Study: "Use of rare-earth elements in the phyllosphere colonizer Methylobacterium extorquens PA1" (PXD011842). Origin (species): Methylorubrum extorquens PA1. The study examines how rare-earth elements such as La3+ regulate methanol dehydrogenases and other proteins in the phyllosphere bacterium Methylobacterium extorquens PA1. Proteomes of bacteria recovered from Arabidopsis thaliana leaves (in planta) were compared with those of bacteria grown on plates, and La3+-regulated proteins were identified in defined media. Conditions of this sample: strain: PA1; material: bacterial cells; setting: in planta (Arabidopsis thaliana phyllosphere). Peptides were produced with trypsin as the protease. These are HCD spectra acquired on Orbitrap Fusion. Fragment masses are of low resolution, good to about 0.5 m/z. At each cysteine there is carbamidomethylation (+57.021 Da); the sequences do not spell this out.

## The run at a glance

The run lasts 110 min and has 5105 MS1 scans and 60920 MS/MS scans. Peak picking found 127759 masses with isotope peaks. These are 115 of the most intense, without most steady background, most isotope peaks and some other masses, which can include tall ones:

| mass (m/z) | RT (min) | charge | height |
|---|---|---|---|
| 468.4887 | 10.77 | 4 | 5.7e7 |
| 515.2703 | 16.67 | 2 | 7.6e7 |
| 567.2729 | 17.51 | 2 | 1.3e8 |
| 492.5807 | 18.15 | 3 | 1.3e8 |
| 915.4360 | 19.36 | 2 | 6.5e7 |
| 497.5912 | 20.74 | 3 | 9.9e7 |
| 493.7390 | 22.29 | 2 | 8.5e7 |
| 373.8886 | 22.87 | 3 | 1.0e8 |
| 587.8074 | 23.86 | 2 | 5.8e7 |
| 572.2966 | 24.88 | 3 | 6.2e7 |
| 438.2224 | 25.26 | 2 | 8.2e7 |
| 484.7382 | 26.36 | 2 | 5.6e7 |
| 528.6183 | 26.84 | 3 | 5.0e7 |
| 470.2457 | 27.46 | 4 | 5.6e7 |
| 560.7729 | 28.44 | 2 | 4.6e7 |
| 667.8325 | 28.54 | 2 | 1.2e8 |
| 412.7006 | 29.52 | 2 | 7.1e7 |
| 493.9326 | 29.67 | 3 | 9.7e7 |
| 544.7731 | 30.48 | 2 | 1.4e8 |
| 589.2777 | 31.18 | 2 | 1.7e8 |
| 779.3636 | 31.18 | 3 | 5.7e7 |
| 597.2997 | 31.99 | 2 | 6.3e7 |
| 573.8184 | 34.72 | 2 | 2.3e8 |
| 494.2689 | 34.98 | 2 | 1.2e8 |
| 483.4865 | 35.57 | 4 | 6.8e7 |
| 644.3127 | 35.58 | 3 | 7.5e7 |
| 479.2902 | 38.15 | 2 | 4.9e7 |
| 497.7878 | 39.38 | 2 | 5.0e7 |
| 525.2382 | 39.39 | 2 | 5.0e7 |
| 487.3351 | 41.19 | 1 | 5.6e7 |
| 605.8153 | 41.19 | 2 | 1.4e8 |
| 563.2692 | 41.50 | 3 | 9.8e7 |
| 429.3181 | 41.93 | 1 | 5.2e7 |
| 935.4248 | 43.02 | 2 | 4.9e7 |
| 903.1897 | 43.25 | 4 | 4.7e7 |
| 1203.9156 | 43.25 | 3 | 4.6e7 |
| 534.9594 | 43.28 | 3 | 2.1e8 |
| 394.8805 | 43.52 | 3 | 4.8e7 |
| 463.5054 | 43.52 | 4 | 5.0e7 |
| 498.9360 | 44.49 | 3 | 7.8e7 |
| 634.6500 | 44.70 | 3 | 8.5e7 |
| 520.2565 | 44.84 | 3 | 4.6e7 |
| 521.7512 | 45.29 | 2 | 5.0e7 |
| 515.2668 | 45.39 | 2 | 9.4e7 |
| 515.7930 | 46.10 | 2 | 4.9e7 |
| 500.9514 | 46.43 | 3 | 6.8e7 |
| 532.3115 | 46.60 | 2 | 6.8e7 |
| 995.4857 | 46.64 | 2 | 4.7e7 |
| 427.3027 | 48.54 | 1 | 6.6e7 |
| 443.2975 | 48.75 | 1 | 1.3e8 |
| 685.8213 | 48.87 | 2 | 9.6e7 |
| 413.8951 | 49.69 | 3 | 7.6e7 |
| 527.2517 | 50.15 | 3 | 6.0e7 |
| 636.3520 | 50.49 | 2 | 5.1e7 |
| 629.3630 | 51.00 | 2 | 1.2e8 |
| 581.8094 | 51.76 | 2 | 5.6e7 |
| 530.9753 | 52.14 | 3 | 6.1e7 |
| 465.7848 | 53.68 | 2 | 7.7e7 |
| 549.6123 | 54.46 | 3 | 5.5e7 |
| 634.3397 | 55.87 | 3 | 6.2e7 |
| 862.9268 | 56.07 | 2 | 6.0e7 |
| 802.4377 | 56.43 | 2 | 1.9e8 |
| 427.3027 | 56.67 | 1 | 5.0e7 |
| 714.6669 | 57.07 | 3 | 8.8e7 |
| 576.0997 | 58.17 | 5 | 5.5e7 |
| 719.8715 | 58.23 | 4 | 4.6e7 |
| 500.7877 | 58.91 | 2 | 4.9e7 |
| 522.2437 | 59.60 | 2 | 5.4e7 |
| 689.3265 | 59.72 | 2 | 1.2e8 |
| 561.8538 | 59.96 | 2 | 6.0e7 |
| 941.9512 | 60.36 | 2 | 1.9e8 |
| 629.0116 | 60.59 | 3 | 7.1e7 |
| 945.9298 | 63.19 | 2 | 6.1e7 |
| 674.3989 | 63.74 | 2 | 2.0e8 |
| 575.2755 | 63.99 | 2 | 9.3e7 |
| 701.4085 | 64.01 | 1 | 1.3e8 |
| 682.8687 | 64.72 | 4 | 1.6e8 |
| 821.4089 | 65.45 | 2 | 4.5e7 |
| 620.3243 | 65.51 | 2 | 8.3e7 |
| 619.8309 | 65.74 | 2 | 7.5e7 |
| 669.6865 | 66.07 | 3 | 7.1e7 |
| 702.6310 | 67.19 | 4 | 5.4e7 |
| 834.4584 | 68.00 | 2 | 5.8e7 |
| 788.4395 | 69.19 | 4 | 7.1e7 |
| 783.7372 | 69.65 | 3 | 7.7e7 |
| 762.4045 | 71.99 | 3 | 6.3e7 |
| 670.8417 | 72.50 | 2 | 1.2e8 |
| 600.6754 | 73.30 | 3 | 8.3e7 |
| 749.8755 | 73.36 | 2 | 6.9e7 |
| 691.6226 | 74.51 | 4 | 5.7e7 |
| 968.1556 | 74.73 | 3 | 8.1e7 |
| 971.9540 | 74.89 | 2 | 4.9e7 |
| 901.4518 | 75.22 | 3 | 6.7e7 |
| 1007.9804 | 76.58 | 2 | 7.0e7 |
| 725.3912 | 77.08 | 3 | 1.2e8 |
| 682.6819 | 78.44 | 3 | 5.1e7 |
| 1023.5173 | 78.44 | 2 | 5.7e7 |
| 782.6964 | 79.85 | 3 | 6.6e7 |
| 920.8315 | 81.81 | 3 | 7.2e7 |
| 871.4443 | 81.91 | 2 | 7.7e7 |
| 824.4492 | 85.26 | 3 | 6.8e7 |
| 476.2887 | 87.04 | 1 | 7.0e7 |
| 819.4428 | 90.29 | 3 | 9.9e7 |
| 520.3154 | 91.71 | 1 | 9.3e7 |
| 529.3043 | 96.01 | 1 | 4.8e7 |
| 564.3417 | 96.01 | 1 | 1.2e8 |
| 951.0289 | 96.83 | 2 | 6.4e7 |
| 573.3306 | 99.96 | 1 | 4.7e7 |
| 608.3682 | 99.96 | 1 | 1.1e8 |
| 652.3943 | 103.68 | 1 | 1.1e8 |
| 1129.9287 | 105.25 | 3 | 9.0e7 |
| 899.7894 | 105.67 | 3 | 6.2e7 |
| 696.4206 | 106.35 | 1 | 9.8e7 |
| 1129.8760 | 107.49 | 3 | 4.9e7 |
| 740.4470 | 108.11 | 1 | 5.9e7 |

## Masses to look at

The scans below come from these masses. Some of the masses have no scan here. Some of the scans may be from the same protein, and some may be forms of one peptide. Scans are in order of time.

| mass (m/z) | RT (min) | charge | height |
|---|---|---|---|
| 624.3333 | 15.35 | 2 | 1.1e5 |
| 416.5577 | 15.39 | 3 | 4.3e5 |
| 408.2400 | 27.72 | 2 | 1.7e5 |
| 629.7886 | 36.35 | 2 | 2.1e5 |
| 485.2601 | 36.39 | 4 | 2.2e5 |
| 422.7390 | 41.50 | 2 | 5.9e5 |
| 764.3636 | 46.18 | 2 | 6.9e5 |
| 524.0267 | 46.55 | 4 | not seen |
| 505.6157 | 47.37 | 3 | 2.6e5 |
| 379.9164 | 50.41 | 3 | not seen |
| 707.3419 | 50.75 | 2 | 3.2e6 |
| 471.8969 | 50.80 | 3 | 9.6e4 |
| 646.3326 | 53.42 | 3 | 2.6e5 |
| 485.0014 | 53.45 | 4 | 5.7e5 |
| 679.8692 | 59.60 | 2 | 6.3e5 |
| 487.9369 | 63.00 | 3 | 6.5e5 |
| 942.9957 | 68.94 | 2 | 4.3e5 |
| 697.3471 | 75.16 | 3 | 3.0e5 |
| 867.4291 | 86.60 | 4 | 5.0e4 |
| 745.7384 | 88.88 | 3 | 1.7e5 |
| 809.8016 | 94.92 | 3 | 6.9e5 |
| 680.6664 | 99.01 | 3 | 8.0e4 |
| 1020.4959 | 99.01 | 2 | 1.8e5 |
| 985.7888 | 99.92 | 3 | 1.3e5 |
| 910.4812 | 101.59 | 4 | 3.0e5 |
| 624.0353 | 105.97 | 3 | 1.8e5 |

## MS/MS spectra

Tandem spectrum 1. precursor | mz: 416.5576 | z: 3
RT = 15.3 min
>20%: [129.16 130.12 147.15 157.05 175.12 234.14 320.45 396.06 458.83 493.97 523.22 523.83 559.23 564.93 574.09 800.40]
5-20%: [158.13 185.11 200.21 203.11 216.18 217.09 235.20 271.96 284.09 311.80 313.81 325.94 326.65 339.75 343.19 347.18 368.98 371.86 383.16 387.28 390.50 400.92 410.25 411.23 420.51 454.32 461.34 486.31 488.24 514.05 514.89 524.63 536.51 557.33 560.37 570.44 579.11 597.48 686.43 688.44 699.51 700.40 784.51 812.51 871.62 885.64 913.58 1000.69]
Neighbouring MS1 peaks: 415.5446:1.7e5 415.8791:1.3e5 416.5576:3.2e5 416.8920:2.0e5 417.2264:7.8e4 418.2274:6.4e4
Annotation: 574.09 [y10²⁺] | 130.12 [y1-NH3] | 129.16 [y1-H2O] | 234.14 [y2] | 523.22 [y9²⁺] | 175.12 [a2] | 559.23 [b5] | 147.15 [y1] | 458.83 [y8²⁺] | 347.18 [y3] | 461.34 [y4] | 688.44 [b6] | 203.11 [b2] | 216.18 [y2-H2O] | 488.24 [b4] | 185.11 [b2-H2O] | 383.16 [y10³⁺] | 371.86 [y7-H2O²⁺]
Proposed sequence: TTERAEVNLSK
Posterior probability: 0.99
Next best: none close
From: Cation/acetate symporter ActP (KEC54_14490, A0AAX3W925, Methylorubrum extorquens)

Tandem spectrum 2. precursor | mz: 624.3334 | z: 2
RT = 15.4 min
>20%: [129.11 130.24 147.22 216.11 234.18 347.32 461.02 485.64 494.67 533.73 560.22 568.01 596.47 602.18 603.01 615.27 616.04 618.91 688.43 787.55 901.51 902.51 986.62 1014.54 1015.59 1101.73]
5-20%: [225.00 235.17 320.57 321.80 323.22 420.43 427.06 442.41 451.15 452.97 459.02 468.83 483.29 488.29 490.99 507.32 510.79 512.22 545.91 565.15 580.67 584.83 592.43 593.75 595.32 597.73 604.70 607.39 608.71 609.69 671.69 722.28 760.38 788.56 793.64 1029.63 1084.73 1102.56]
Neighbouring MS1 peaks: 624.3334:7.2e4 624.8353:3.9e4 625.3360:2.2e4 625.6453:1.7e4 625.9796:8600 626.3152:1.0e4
The same neutral mass as scan 1, in a different charge state and at about the same time. The peaks in common include that scan's b4, b6, y1, y2, y3 and y8²⁺.
Annotation: 901.51 [b8] | 234.18 [y2] | 615.27 [precursor-H2O²⁺] | 1101.73 [b10] | 147.22 [y1] | 1014.54 [b9] | 787.55 [b7] | 560.22 [y5] | 129.11 [y1-H2O] | 688.43 [b6] | 902.51 [b8 isotope] | 1015.59 [b9 isotope] | 986.62 [a9] | 347.32 [y3] | 1102.56 [b10 isotope] | 788.56 [b7 isotope] | 459.02 [y8²⁺] | 488.29 [b4] | 760.38 [y7]
Proposed sequence: TTERAEVNLSK
Posterior probability: 0.99
Next best: none close
From: Cation/acetate symporter ActP (KEC54_14490, A0AAX3W925, Methylorubrum extorquens)

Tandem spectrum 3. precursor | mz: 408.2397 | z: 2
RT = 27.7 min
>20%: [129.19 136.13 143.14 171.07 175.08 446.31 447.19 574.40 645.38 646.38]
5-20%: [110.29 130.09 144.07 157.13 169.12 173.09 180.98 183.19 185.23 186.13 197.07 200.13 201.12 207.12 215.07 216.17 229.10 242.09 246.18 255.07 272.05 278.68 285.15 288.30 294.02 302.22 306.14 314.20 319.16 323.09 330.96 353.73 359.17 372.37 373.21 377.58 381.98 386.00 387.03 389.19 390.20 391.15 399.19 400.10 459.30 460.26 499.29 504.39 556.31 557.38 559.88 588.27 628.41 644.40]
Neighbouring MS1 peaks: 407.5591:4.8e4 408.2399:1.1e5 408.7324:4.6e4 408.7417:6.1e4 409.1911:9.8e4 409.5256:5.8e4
Annotation: 143.14 [a2] | 446.31 [y4] | 645.38 [y6] | 574.40 [y5] | 171.07 [b2] | 175.08 [y1] | 447.19 [y4 isotope] | 646.38 [y6 isotope] | 557.38 [y5-NH3] | 359.17 [y3] | 246.18 [y2] | 229.10 [y2-NH3] | 556.31 [y5-H2O] | 157.13 [y1-H2O] | 628.41 [y6-NH3] | 242.09 [b3]
Proposed sequence: GLAQSLAR
Posterior probability: 0.95
Next best: none close
From: Oxidoreductase (BK022_24985, A0A1S1P0J8, Methylorubrum extorquens)

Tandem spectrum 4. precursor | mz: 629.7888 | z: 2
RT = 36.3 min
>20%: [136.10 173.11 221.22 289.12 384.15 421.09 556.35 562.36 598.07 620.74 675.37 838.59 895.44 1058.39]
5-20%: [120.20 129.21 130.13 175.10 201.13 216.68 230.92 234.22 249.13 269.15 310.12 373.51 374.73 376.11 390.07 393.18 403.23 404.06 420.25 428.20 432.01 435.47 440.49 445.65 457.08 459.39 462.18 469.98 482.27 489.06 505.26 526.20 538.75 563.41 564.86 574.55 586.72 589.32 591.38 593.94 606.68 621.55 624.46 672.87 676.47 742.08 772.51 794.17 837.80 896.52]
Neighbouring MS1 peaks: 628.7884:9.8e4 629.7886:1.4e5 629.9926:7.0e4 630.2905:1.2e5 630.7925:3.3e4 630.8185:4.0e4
Annotation: 562.36 [y5] | 136.10 [imm(Y)] | 675.37 [y6] | 289.12 [y2] | 838.59 [y7] | 421.09 [b4] | 895.44 [y8] | 620.74 [precursor-H2O²⁺] | 173.11 [a2] | 1058.39 [y9] | 201.13 [b2] | 404.06 [y3] | 505.26 [y4] | 896.52 [y8 isotope] | 563.41 [y5 isotope] | 175.10 [y1] | 676.47 [y6 isotope] | 393.18 [a4] | 403.23 [b4-H2O]
Proposed sequence: AEYGYIGTDNR
Posterior probability: 0.99
Next best: none close
From: Porin (KEC54_17605, A0A1P8QSD2, Methylorubrum extorquens)

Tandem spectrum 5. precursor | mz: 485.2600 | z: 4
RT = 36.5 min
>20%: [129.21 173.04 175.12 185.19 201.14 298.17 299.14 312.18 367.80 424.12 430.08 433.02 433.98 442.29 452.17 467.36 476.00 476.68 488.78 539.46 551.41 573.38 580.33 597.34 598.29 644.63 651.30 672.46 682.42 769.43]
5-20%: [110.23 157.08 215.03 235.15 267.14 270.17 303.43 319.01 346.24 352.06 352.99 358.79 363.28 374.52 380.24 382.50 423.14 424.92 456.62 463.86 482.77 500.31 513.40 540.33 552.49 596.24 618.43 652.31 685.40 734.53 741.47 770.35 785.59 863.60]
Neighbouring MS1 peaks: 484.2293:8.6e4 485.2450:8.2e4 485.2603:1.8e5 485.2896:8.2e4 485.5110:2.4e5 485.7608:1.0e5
Annotation: 597.34 [y5] | 173.04 [a2] | 539.46 [y9²⁺] | 201.14 [b2] | 651.30 [b6] | 580.33 [b5] | 644.63 [y11²⁺] | 598.29 [y5 isotope] | 367.80 [y6²⁺] | 175.12 [y1] | 298.17 [b3-NH3] | 488.78 [y8²⁺] | 452.17 [b4] | 734.53 [y6] | 500.31 [y4] | 157.08 [y1-H2O] | 652.31 [b6 isotope]
Proposed sequence: SLNHQAPLTIEHPPVER
Posterior probability: 0.99
Next best: none close
From: Lipoprotein (KEC54_03275, A0AAX3WGZ6, Methylorubrum extorquens)

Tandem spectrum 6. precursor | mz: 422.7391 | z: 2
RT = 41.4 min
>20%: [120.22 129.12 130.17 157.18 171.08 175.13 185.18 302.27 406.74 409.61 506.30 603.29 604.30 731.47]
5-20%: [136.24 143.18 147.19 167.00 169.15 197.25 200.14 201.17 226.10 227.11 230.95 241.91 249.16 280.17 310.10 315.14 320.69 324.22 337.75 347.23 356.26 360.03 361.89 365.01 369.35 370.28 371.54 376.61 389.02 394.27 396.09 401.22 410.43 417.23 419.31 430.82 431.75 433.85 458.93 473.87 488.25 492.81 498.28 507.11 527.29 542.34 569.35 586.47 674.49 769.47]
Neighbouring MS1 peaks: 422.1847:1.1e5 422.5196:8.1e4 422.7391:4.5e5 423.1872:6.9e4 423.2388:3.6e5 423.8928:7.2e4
Annotation: 171.08 [b2] | 603.29 [y5] | 302.27 [y5²⁺] | 506.30 [y4] | 731.47 [y7] | 157.18 [y1-H2O] | 604.30 [y5 isotope] | 175.13 [y1] | 401.22 [y3-H2O] | 419.31 [y3] | 674.49 [y6] | 488.25 [y4-H2O] | 507.11 [y4 isotope] | 143.18 [a2]
Proposed sequence: LGAPSLMR
Posterior probability: 0.99
Next best: none close
From: Ubiquinone biosynthesis hydroxylase, UbiH/UbiF/VisC/COQ6 family (Mchl_4269, B7L2K1, Methylorubrum extorquens)

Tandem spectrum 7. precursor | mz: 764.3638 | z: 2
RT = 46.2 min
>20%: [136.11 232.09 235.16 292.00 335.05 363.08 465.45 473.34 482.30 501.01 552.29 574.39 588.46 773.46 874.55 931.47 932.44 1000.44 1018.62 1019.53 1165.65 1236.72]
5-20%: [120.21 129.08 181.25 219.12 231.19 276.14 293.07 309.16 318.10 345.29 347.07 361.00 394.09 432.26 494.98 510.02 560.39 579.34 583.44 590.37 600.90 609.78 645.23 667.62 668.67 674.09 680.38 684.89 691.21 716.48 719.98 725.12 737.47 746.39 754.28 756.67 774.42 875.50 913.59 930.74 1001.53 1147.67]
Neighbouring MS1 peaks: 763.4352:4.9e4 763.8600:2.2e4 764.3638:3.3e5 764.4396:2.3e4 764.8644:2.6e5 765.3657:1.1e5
Annotation: 1018.62 [y10] | 136.11 [imm(Y)] | 292.00 [b3] | 931.47 [y9] | 363.08 [b4] | 773.46 [y7] | 1165.65 [y11] | 232.09 [y2] | 874.55 [y8] | 574.39 [y11-H2O²⁺] | 1019.53 [y10 isotope] | 473.34 [y4] | 482.30 [a5] | 588.46 [y5] | 932.44 [y9 isotope] | 1236.72 [y12] | 774.42 [y7 isotope] | 579.34 [b6-H2O] | 583.44 [y11²⁺] | 120.21 [imm(F)] | 345.29 [y3 or b4-H2O] | 737.47 [b8-H2O] | 913.59 [y9-H2O] | 716.48 [y6] | 510.02 [y10²⁺ or b5] | 1147.67 [y11-H2O] | 129.08 [b2] | 875.50 [y8 isotope]
Proposed sequence: GAYAFSGTGQDQLGR
Posterior probability: 0.99
Next best: none close
From: Porin (KEC54_17605, A0A1P8QSD2, Methylorubrum extorquens)

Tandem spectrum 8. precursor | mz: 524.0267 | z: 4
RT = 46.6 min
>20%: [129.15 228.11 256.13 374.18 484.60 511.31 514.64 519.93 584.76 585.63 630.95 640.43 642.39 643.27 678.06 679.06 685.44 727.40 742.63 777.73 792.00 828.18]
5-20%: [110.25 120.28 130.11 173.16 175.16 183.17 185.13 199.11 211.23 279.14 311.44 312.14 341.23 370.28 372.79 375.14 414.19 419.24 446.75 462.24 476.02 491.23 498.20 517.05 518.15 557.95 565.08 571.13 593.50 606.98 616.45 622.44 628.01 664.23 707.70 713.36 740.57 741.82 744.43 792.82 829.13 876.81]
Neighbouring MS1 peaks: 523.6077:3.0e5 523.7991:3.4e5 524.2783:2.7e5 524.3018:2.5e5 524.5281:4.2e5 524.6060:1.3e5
Annotation: 642.39 [b6 or b12²⁺] | 484.60 [y13³⁺] | 678.06 [b13²⁺] | 228.11 [y2-H2O] | 519.93 [precursor-H2O⁴⁺] | 511.31 [y4] | 792.00 [b15²⁺] | 129.15 [a1] | 640.43 [y5] | 727.40 [b14²⁺] | 374.18 [y3] | 414.19 [b4] | 110.25 [imm(H)] | 175.16 [y1] | 606.98 [b11²⁺]
Proposed sequence: RLSGLDDRDLAAAVEHQAR
Posterior probability: 0.99
Next best: none close
From: Ubiquinone biosynthesis hydroxylase, UbiH/UbiF/VisC/COQ6 family (Mchl_4269, B7L2K1, Methylorubrum extorquens)

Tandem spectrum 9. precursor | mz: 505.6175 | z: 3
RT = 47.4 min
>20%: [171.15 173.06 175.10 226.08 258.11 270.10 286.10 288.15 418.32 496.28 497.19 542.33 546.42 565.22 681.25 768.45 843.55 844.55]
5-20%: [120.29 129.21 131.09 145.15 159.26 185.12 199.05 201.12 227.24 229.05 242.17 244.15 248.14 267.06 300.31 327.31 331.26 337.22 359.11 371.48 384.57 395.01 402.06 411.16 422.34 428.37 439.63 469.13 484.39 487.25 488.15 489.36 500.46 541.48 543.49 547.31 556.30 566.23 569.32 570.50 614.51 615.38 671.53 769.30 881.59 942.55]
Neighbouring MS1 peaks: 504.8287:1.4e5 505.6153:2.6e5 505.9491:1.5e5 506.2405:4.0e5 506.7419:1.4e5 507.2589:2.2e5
Annotation: 542.33 [y5] | 565.22 [y10²⁺] | 843.55 [y8] | 270.10 [b3-H2O] | 288.15 [b3] | 175.10 [y1 or b2] | 422.34 [y8²⁺] | 487.25 [b9²⁺] | 942.55 [y9] | 543.49 [y5 isotope] | 614.51 [y11²⁺] | 428.37 [y4-NH3]
Proposed sequence: SSLVWVTAEPAAKR
Posterior probability: 0.99
Next best: none close
From: Ubiquinone biosynthesis hydroxylase, UbiH/UbiF/VisC/COQ6 family (Mchl_4269, B7L2K1, Methylorubrum extorquens)

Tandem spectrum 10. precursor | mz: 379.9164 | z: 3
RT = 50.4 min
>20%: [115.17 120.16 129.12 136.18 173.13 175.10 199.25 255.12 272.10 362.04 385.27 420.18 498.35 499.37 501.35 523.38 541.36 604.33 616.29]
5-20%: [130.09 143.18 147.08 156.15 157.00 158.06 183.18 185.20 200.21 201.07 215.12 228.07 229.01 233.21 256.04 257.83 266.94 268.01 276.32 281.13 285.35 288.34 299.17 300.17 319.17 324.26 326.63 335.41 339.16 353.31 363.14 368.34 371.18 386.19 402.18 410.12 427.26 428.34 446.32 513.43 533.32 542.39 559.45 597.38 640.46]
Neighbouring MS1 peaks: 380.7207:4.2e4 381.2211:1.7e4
Annotation: 498.35 [y4] | 175.10 [y1] | 385.27 [y3] | 499.37 [y4 isotope] | 185.20 [a2] | 640.46 [b7] | 288.34 [y2]
Proposed sequence: LVLAVGSLPIR
Posterior probability: 0.55
Next best: other, probability 0.45
From: NAD(P)/FAD-dependent oxidoreductase (KEC54_25810, A0AAX3WED4, Methylorubrum extorquens), if the peptide is right

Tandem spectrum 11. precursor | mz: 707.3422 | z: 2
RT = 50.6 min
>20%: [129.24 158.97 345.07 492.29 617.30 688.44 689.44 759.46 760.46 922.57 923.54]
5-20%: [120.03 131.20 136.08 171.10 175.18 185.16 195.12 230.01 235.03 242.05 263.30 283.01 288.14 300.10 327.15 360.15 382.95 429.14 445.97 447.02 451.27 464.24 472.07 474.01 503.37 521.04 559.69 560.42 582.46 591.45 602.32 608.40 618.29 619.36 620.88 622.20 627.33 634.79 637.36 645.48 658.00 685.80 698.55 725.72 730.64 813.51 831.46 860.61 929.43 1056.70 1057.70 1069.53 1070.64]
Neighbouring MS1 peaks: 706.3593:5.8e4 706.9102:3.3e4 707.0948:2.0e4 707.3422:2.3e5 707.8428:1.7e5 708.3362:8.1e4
Annotation: 759.46 [y9] | 688.44 [y8] | 617.30 [y7] | 922.57 [y10] | 760.46 [y9 isotope] | 923.54 [y10 isotope] | 689.44 [y8 isotope] | 158.97 [b2] | 345.07 [b4] | 492.29 [b5] | 618.29 [y7 isotope] | 698.55 [precursor-H2O²⁺] | 230.01 [b3] | 131.20 [a2] | 175.18 [y1] | 560.42 [y6] | 503.37 [y5] | 627.33 [a6] | 120.03 [imm(F)] | 637.36 [b6-H2O] | 136.08 [imm(Y)] | 464.24 [a5] | 327.15 [b4-H2O] | 1069.53 [y11]
Proposed sequence: SAADFYAAGGGISAR
Posterior probability: 0.99
Next best: none close
From: Cation/acetate symporter ActP (KEC54_14490, A0AAX3W925, Methylorubrum extorquens)

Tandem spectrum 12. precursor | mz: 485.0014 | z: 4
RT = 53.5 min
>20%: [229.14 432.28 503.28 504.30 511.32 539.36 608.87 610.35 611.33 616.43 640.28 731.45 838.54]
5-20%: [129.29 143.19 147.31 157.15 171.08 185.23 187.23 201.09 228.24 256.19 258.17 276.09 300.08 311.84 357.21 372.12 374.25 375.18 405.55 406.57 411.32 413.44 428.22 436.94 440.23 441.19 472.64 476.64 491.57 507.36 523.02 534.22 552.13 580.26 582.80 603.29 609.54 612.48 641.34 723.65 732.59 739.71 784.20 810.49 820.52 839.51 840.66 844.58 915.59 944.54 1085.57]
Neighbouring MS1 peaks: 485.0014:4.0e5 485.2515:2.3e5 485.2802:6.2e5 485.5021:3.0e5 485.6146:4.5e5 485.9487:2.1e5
Compared with scan 8, this peptide measures about 156.10 Da lighter. Shared peaks include that scan's y3, y4 and y5. Moved by the same mass: that scan's b4 to 258.17 (b3 here).
Annotation: 608.87 [y17³⁺] | 640.28 [y5] | 229.14 [y2-NH3] | 511.32 [y4] | 201.09 [b2] | 256.19 [y4²⁺] | 258.17 [b3] | 784.20 [y14²⁺] | 157.15 [y1-H2O] | 810.49 [y7] | 476.64 [y9²⁺] | 374.25 [y3] | 357.21 [y3-NH3] | 641.34 [y5 isotope] | 436.94 [b8²⁺] | 228.24 [y2-H2O]
Proposed sequence: LSGLDDRDLAAAVEHQAR
Posterior probability: 0.99
Next best: none close
From: Ubiquinone biosynthesis hydroxylase, UbiH/UbiF/VisC/COQ6 family (Mchl_4269, B7L2K1, Methylorubrum extorquens)

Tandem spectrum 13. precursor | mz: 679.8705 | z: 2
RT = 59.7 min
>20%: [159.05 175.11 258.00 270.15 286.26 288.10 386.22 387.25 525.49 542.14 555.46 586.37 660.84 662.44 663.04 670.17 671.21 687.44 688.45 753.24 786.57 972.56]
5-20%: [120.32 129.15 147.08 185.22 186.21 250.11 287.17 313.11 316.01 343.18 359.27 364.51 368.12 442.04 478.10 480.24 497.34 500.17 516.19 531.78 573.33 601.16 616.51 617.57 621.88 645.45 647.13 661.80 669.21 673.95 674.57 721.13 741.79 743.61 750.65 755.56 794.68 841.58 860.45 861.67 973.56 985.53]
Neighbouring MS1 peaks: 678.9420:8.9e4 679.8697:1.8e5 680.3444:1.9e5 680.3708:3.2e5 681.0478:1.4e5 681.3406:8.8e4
Compared with scan 9, the neutral mass is about 156.10 Da lighter. Shared peaks include that scan's b3. Shifted by that mass: that scan's y5 to 386.22 (y4 here), y8 to 687.44 (y7 here), y9 to 786.57 (y8 here).
Annotation: 270.15 [b3-H2O] | 687.44 [y7] | 786.57 [y8] | 972.56 [y9] | 386.22 [y4] | 288.10 [b3] | 688.45 [y7 isotope] | 586.37 [y6] | 175.11 [b2] | 159.05 [imm(W)] | 129.15 [y1-H2O] | 573.33 [b5] | 497.34 [y5-H2O] | 147.08 [a2 or y1] | 359.27 [a4]
Proposed sequence: SSLVWVTAEPAAK
Posterior probability: 0.99
Next best: none close
From: Ubiquinone biosynthesis hydroxylase, UbiH/UbiF/VisC/COQ6 family (Mchl_4269, B7L2K1, Methylorubrum extorquens)

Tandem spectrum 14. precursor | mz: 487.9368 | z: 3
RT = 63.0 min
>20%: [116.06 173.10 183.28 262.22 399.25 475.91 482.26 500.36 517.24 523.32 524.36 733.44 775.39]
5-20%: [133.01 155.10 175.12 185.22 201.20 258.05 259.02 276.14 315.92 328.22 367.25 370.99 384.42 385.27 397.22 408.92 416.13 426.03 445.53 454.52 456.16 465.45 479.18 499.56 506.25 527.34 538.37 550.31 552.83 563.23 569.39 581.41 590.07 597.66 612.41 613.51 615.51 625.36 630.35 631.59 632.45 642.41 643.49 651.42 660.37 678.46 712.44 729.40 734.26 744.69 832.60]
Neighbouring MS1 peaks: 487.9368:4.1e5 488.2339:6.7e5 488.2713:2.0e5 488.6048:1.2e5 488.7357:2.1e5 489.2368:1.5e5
Annotation: 523.32 [y5] | 482.26 [precursor-H2O³⁺] | 262.22 [y5²⁺] | 733.44 [y7] | 517.24 [b5] | 524.36 [y5 isotope] | 832.60 [y8] | 367.25 [y7²⁺] | 630.35 [b6] | 175.12 [y1] | 734.26 [y7 isotope] | 729.40 [b7] | 612.41 [b6-H2O] | 185.22 [y3²⁺] | 597.66 [y11²⁺] | 416.13 [b4] | 155.10 [b2-NH3] | 538.37 [b11-H2O²⁺] | 506.25 [y5-NH3]
Proposed sequence: NGPFTLVPLPGGHR
Posterior probability: 0.99
Next best: none close
From: Ubiquinone biosynthesis hydroxylase, UbiH/UbiF/VisC/COQ6 family (Mchl_4269, B7L2K1, Methylorubrum extorquens)

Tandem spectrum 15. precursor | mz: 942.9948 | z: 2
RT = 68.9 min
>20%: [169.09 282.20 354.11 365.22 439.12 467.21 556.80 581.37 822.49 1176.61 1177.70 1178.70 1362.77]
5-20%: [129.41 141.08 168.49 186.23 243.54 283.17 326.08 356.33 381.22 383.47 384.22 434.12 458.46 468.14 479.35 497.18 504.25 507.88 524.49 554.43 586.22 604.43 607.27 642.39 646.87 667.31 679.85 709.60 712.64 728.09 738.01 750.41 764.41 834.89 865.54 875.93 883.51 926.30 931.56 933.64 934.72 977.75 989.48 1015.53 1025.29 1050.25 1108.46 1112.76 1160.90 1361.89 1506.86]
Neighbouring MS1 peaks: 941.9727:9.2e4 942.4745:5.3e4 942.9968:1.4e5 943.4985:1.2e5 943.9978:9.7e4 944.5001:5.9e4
Annotation: 1176.61 [y11] | 581.37 [b6] | 1361.89 [y14] | 524.49 [b5] | 667.31 [y6] | 865.54 [y8] | 709.60 [b8] | 504.25 [y5] | 738.01 [y15²⁺]
Proposed sequence: LEPALGGAPDVVVYNASGR
Posterior probability: 0.90
Next best: none close
From: Oxidoreductase (BK022_24985, A0A1S1P0J8, Methylorubrum extorquens)

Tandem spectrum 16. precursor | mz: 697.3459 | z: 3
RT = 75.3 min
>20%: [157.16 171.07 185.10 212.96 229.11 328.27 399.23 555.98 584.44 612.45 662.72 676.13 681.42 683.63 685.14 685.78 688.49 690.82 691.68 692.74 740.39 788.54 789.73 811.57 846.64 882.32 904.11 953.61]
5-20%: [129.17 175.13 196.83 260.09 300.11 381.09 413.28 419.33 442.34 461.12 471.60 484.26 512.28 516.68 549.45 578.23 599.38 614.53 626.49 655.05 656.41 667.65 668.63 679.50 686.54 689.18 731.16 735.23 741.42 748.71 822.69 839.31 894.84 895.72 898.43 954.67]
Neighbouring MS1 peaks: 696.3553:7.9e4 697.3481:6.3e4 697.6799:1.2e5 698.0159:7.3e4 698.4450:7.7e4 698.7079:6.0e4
Annotation: 690.82 [y11²⁺] | 185.10 [b2] | 157.16 [a2] | 789.73 [y13²⁺] | 740.39 [y12²⁺] | 904.11 [y15²⁺] | 399.23 [b4] | 953.61 [y16²⁺] | 846.64 [y14²⁺] | 512.28 [b5] | 898.43 [y7] | 839.31 [b8] | 461.12 [y11³⁺] | 175.13 [y1] | 626.49 [y10²⁺]
Proposed sequence: ALVDLVVEESHTCYLGER
Posterior probability: 0.99
Next best: none close
From: 7-cyano-7-deazaguanine synthase (queC, A9W222, Methylorubrum extorquens)

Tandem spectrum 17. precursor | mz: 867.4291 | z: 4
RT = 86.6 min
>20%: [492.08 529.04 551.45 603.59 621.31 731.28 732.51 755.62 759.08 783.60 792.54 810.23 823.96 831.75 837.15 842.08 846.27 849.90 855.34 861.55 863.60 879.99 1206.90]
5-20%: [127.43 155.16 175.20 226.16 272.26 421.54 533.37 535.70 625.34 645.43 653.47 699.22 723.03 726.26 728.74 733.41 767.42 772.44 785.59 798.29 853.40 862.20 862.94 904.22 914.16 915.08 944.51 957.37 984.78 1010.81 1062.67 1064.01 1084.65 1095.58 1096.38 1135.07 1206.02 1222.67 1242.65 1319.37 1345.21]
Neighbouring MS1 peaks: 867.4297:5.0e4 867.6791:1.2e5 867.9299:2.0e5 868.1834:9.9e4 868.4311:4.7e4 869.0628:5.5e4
Annotation: 837.15 [b24³⁺] | 603.59 [y5] | 831.75 [y7] | 732.51 [y6] | 810.23 [y15²⁺] | 529.04 [y10²⁺] | 175.20 [y1] | 1062.67 [b20²⁺] | 733.41 [y6 isotope] | 914.16 [y17²⁺] | 272.26 [y2]
Proposed sequence: NTEKLNDLAAETGAVIHACDATDPGAVEALFPR
Posterior probability: 0.50
Next best: other, probability 0.50
From: Oxidoreductase (BK022_24985, A0A1S1P0J8, Methylorubrum extorquens), if the peptide is right

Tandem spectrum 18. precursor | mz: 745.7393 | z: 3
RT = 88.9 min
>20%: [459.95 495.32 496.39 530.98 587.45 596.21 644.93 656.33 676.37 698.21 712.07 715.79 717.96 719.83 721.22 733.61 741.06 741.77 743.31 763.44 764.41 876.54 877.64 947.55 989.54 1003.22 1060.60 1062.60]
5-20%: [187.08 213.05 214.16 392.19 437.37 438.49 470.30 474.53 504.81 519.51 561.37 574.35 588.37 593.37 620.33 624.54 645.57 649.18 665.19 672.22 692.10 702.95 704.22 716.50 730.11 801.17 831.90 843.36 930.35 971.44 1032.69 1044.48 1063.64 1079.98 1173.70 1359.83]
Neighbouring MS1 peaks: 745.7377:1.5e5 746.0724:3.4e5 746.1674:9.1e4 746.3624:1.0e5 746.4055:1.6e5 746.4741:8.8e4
Annotation: 495.32 [b10²⁺] | 763.44 [y7] | 1062.60 [y10] | 1060.60 [b11] | 715.79 [y14²⁺] | 459.95 [b9²⁺] | 676.37 [y6] | 876.54 [y8] | 530.98 [b11²⁺] | 989.54 [b10] | 764.41 [y7 isotope] | 587.45 [b12²⁺] | 561.37 [y5] | 1359.83 [b14] | 593.37 [a6] | 1173.70 [b12] | 1063.64 [y10 isotope]
Proposed sequence: LGPDHTLALAALGEISDTALTR
Posterior probability: 0.90
Next best: none close
From: 7-cyano-7-deazaguanine synthase (queC, A9W222, Methylorubrum extorquens)

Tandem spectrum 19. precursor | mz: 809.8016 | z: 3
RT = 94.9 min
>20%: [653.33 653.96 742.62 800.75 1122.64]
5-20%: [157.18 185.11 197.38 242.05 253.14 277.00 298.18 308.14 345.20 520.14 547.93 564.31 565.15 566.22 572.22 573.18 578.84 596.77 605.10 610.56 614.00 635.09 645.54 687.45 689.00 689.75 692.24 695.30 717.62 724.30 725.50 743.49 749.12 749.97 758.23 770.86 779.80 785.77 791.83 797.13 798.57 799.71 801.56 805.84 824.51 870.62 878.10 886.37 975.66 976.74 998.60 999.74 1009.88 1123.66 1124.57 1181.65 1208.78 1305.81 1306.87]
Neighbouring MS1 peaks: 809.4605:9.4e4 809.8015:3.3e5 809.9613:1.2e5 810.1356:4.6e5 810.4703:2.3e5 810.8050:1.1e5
Annotation: 653.33 [y13²⁺] | 742.62 [y7] | 1122.64 [b11] | 185.11 [b2] | 998.60 [y10] | 298.18 [b3] | 1123.66 [b11 isotope] | 605.10 [y12²⁺] | 870.62 [y8] | 1208.78 [y12] | 976.74 [b20-H2O²⁺] | 999.74 [y10 isotope] | 157.18 [a2] | 1305.81 [y13] | 345.20 [y3] | 975.66 [b10] | 743.49 [y7 isotope] | 572.22 [y5] | 610.56 [b12²⁺] | 779.80 [b16²⁺]
Proposed sequence: LALIGEAAHVFPPIGAQGLNLGLR
Posterior probability: 0.90
Next best: none close
From: Ubiquinone biosynthesis hydroxylase, UbiH/UbiF/VisC/COQ6 family (Mchl_4269, B7L2K1, Methylorubrum extorquens)

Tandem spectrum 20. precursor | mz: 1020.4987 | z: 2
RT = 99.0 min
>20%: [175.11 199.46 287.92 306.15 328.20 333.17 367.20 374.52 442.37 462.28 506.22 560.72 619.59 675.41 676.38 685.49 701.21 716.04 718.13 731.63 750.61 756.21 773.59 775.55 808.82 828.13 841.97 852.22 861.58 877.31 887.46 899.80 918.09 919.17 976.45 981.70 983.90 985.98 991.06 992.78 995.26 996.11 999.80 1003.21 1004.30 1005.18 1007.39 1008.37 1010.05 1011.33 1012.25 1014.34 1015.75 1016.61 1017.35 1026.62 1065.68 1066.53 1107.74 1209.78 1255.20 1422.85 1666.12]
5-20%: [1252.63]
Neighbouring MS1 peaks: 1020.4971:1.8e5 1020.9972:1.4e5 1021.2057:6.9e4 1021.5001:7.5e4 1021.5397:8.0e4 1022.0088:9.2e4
Annotation: 1065.68 [y9] | 1011.33 [precursor-H2O²⁺] | 506.22 [b5] | 333.17 [y3] | 675.41 [y6] | 861.58 [y7] | 1066.53 [y9 isotope] | 462.28 [y4] | 306.15 [b3] | 175.11 [y1]
Proposed sequence: FSAAEIGLDAFGWNVESAR
Posterior probability: 0.99
Next best: none close
From: Ubiquinone biosynthesis hydroxylase, UbiH/UbiF/VisC/COQ6 family (Mchl_4269, B7L2K1, Methylorubrum extorquens)

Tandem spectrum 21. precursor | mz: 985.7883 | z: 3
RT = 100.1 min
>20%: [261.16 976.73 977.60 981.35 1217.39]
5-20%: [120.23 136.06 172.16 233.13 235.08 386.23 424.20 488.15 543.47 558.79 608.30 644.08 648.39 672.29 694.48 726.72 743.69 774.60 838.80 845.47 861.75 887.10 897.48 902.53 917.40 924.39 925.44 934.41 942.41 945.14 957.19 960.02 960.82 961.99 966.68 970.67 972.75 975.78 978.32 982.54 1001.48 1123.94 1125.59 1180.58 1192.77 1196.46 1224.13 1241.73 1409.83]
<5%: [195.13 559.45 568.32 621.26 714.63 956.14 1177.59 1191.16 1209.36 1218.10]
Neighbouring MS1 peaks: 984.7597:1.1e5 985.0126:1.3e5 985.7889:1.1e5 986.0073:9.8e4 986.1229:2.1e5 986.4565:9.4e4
Annotation: -
Proposed sequence: no confident match

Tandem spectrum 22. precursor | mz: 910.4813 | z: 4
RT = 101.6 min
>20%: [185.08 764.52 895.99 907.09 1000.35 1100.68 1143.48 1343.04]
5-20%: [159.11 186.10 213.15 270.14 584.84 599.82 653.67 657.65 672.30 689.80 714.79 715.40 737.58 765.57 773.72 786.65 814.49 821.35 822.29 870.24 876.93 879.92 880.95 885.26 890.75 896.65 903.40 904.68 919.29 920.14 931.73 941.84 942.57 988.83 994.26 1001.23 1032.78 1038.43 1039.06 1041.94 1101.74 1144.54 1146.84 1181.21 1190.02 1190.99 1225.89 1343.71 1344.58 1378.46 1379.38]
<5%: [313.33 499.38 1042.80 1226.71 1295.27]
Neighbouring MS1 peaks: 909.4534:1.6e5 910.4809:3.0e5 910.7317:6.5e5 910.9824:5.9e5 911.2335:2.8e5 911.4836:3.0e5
Annotation: 1100.68 [y30³⁺] | 1000.35 [b19²⁺] | 185.08 [a2] | 1343.04 [y25²⁺] | 764.52 [y14²⁺] | 599.82 [y11²⁺] | 1378.46 [y26²⁺] | 213.15 [b2] | 1146.84 [y21²⁺] | 885.26 [y16²⁺] | 1038.43 [y29³⁺] | 270.14 [b3] | 879.92 [b17²⁺] | 941.84 [y17²⁺] | 919.29 [y26³⁺] | 1225.89 [y23²⁺] | 1343.71 [b26²⁺] | 1190.02 [y22²⁺] | 657.65 [y12²⁺] | 714.79 [y13²⁺] | 159.11 [imm(W)] | 499.38 [a5]
Proposed sequence: VLGAWDEIAPHASPLAELQIVDDTGSLFRPPPAR
Posterior probability: 0.99
Next best: none close
From: Ubiquinone biosynthesis hydroxylase, UbiH/UbiF/VisC/COQ6 family (Mchl_4269, B7L2K1, Methylorubrum extorquens)

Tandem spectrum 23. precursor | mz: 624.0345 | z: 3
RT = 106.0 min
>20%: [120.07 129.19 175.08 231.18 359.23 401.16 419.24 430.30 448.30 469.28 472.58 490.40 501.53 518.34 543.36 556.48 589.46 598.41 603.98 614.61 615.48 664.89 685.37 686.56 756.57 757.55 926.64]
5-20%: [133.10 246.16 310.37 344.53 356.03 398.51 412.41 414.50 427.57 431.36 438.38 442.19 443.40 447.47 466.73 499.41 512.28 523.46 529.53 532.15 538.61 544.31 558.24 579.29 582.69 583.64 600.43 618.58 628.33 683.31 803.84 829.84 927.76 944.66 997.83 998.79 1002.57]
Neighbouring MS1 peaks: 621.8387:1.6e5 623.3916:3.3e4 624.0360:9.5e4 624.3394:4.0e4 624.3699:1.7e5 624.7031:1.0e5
Annotation: 614.61 [y6] | 685.37 [y7] | 756.57 [y8 or b18²⁺] | 430.30 [y4] | 926.64 [y10] | 419.24 [b4] | 615.48 [y6 isotope] | 686.56 [y7 isotope] | 175.08 [y1] | 359.23 [y3] | 120.07 [imm(F)] | 518.34 [b5] | 501.53 [b12²⁺] | 231.18 [b2-H2O] | 543.36 [y5] | 927.76 [y10 isotope] | 431.36 [y4 isotope] | 246.16 [y2] | 499.41 [y11²⁺] | 944.66 [b11]
Proposed sequence: FTVAVVGAGAAGLAAALALAR
Posterior probability: 0.99
Next best: none close
From: Ubiquinone biosynthesis hydroxylase, UbiH/UbiF/VisC/COQ6 family (Mchl_4269, B7L2K1, Methylorubrum extorquens)

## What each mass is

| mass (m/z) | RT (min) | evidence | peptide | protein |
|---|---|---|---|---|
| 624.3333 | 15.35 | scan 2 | TTERAEVNLSK | Cation/acetate symporter ActP (A0AAX3W925) |
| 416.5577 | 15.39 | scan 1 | TTERAEVNLSK | Cation/acetate symporter ActP (A0AAX3W925) |
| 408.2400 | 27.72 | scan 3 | GLAQSLAR | Oxidoreductase (A0A1S1P0J8) |
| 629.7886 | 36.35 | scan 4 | AEYGYIGTDNR | Porin (A0A1P8QSD2) |
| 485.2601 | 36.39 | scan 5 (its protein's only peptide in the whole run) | SLNHQAPLTIEHPPVER | Lipoprotein (A0AAX3WGZ6) (rests on one peptide) |
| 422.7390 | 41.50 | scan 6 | LGAPSLMR | Ubiquinone biosynthesis hydroxylase, UbiH/UbiF/VisC/COQ6 family (B7L2K1) |
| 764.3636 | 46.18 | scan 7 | GAYAFSGTGQDQLGR | Porin (A0A1P8QSD2) |
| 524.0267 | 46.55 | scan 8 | RLSGLDDRDLAAAVEHQAR | Ubiquinone biosynthesis hydroxylase, UbiH/UbiF/VisC/COQ6 family (B7L2K1) |
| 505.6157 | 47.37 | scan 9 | SSLVWVTAEPAAKR | Ubiquinone biosynthesis hydroxylase, UbiH/UbiF/VisC/COQ6 family (B7L2K1) |
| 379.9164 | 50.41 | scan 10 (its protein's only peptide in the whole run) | LVLAVGSLPIR (uncertain) | NAD(P)/FAD-dependent oxidoreductase (A0AAX3WED4), if the peptide is right (rests on one peptide) |
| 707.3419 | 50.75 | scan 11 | SAADFYAAGGGISAR | Cation/acetate symporter ActP (A0AAX3W925) |
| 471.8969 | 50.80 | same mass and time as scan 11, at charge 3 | SAADFYAAGGGISAR | Cation/acetate symporter ActP (A0AAX3W925) |
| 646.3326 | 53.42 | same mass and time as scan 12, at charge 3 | LSGLDDRDLAAAVEHQAR | Ubiquinone biosynthesis hydroxylase, UbiH/UbiF/VisC/COQ6 family (B7L2K1) |
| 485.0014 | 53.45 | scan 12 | LSGLDDRDLAAAVEHQAR | Ubiquinone biosynthesis hydroxylase, UbiH/UbiF/VisC/COQ6 family (B7L2K1) |
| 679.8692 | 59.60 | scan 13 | SSLVWVTAEPAAK | Ubiquinone biosynthesis hydroxylase, UbiH/UbiF/VisC/COQ6 family (B7L2K1) |
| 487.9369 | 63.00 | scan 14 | NGPFTLVPLPGGHR | Ubiquinone biosynthesis hydroxylase, UbiH/UbiF/VisC/COQ6 family (B7L2K1) |
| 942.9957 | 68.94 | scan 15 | LEPALGGAPDVVVYNASGR | Oxidoreductase (A0A1S1P0J8) |
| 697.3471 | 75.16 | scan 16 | ALVDLVVEESHTCYLGER | queC |
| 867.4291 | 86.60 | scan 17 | NTEKLNDLAAETGAVIHACDATDPGAVEALFPR (uncertain) | Oxidoreductase (A0A1S1P0J8), if the peptide is right |
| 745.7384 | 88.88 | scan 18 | LGPDHTLALAALGEISDTALTR | queC |
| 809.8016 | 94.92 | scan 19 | LALIGEAAHVFPPIGAQGLNLGLR | Ubiquinone biosynthesis hydroxylase, UbiH/UbiF/VisC/COQ6 family (B7L2K1) |
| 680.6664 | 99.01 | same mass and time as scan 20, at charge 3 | FSAAEIGLDAFGWNVESAR | Ubiquinone biosynthesis hydroxylase, UbiH/UbiF/VisC/COQ6 family (B7L2K1) |
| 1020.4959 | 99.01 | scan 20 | FSAAEIGLDAFGWNVESAR | Ubiquinone biosynthesis hydroxylase, UbiH/UbiF/VisC/COQ6 family (B7L2K1) |
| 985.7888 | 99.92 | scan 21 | no label | - |
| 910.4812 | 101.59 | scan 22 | VLGAWDEIAPHASPLAELQIVDDTGSLFRPPPAR | Ubiquinone biosynthesis hydroxylase, UbiH/UbiF/VisC/COQ6 family (B7L2K1) |
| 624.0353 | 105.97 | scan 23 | FTVAVVGAGAAGLAAALALAR | Ubiquinone biosynthesis hydroxylase, UbiH/UbiF/VisC/COQ6 family (B7L2K1) |

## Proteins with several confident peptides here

- Scans 1, 2 and 11: 2 peptides of Cation/acetate symporter ActP (KEC54_14490, A0AAX3W925, Methylorubrum extorquens). These scans cover residues 61-75 and 408-418 of its 561 residues.
- Scans 3 and 15: 2 peptides of Oxidoreductase (BK022_24985, A0A1S1P0J8, Methylorubrum extorquens). These scans cover residues 71-89 and 159-166 of its 233 residues. Scan 17 may belong here too.
- Scans 4 and 7: 2 peptides of Porin (KEC54_17605, A0A1P8QSD2, Methylorubrum extorquens). These scans cover residues 65-75 and 130-144 of its 553 residues.
- Scans 6, 8, 9, 12, 13, 14, 19, 20, 22 and 23: 10 peptides of Ubiquinone biosynthesis hydroxylase, UbiH/UbiF/VisC/COQ6 family (Mchl_4269, B7L2K1, Methylorubrum extorquens). These scans cover residues 19-39, 71-123, 219-264, 294-317 and 404-411 of its 411 residues.
- Scans 16 and 18: 2 peptides of 7-cyano-7-deazaguanine synthase (queC, A9W222, Methylorubrum extorquens). These scans cover residues 74-95 and 194-211 of its 243 residues.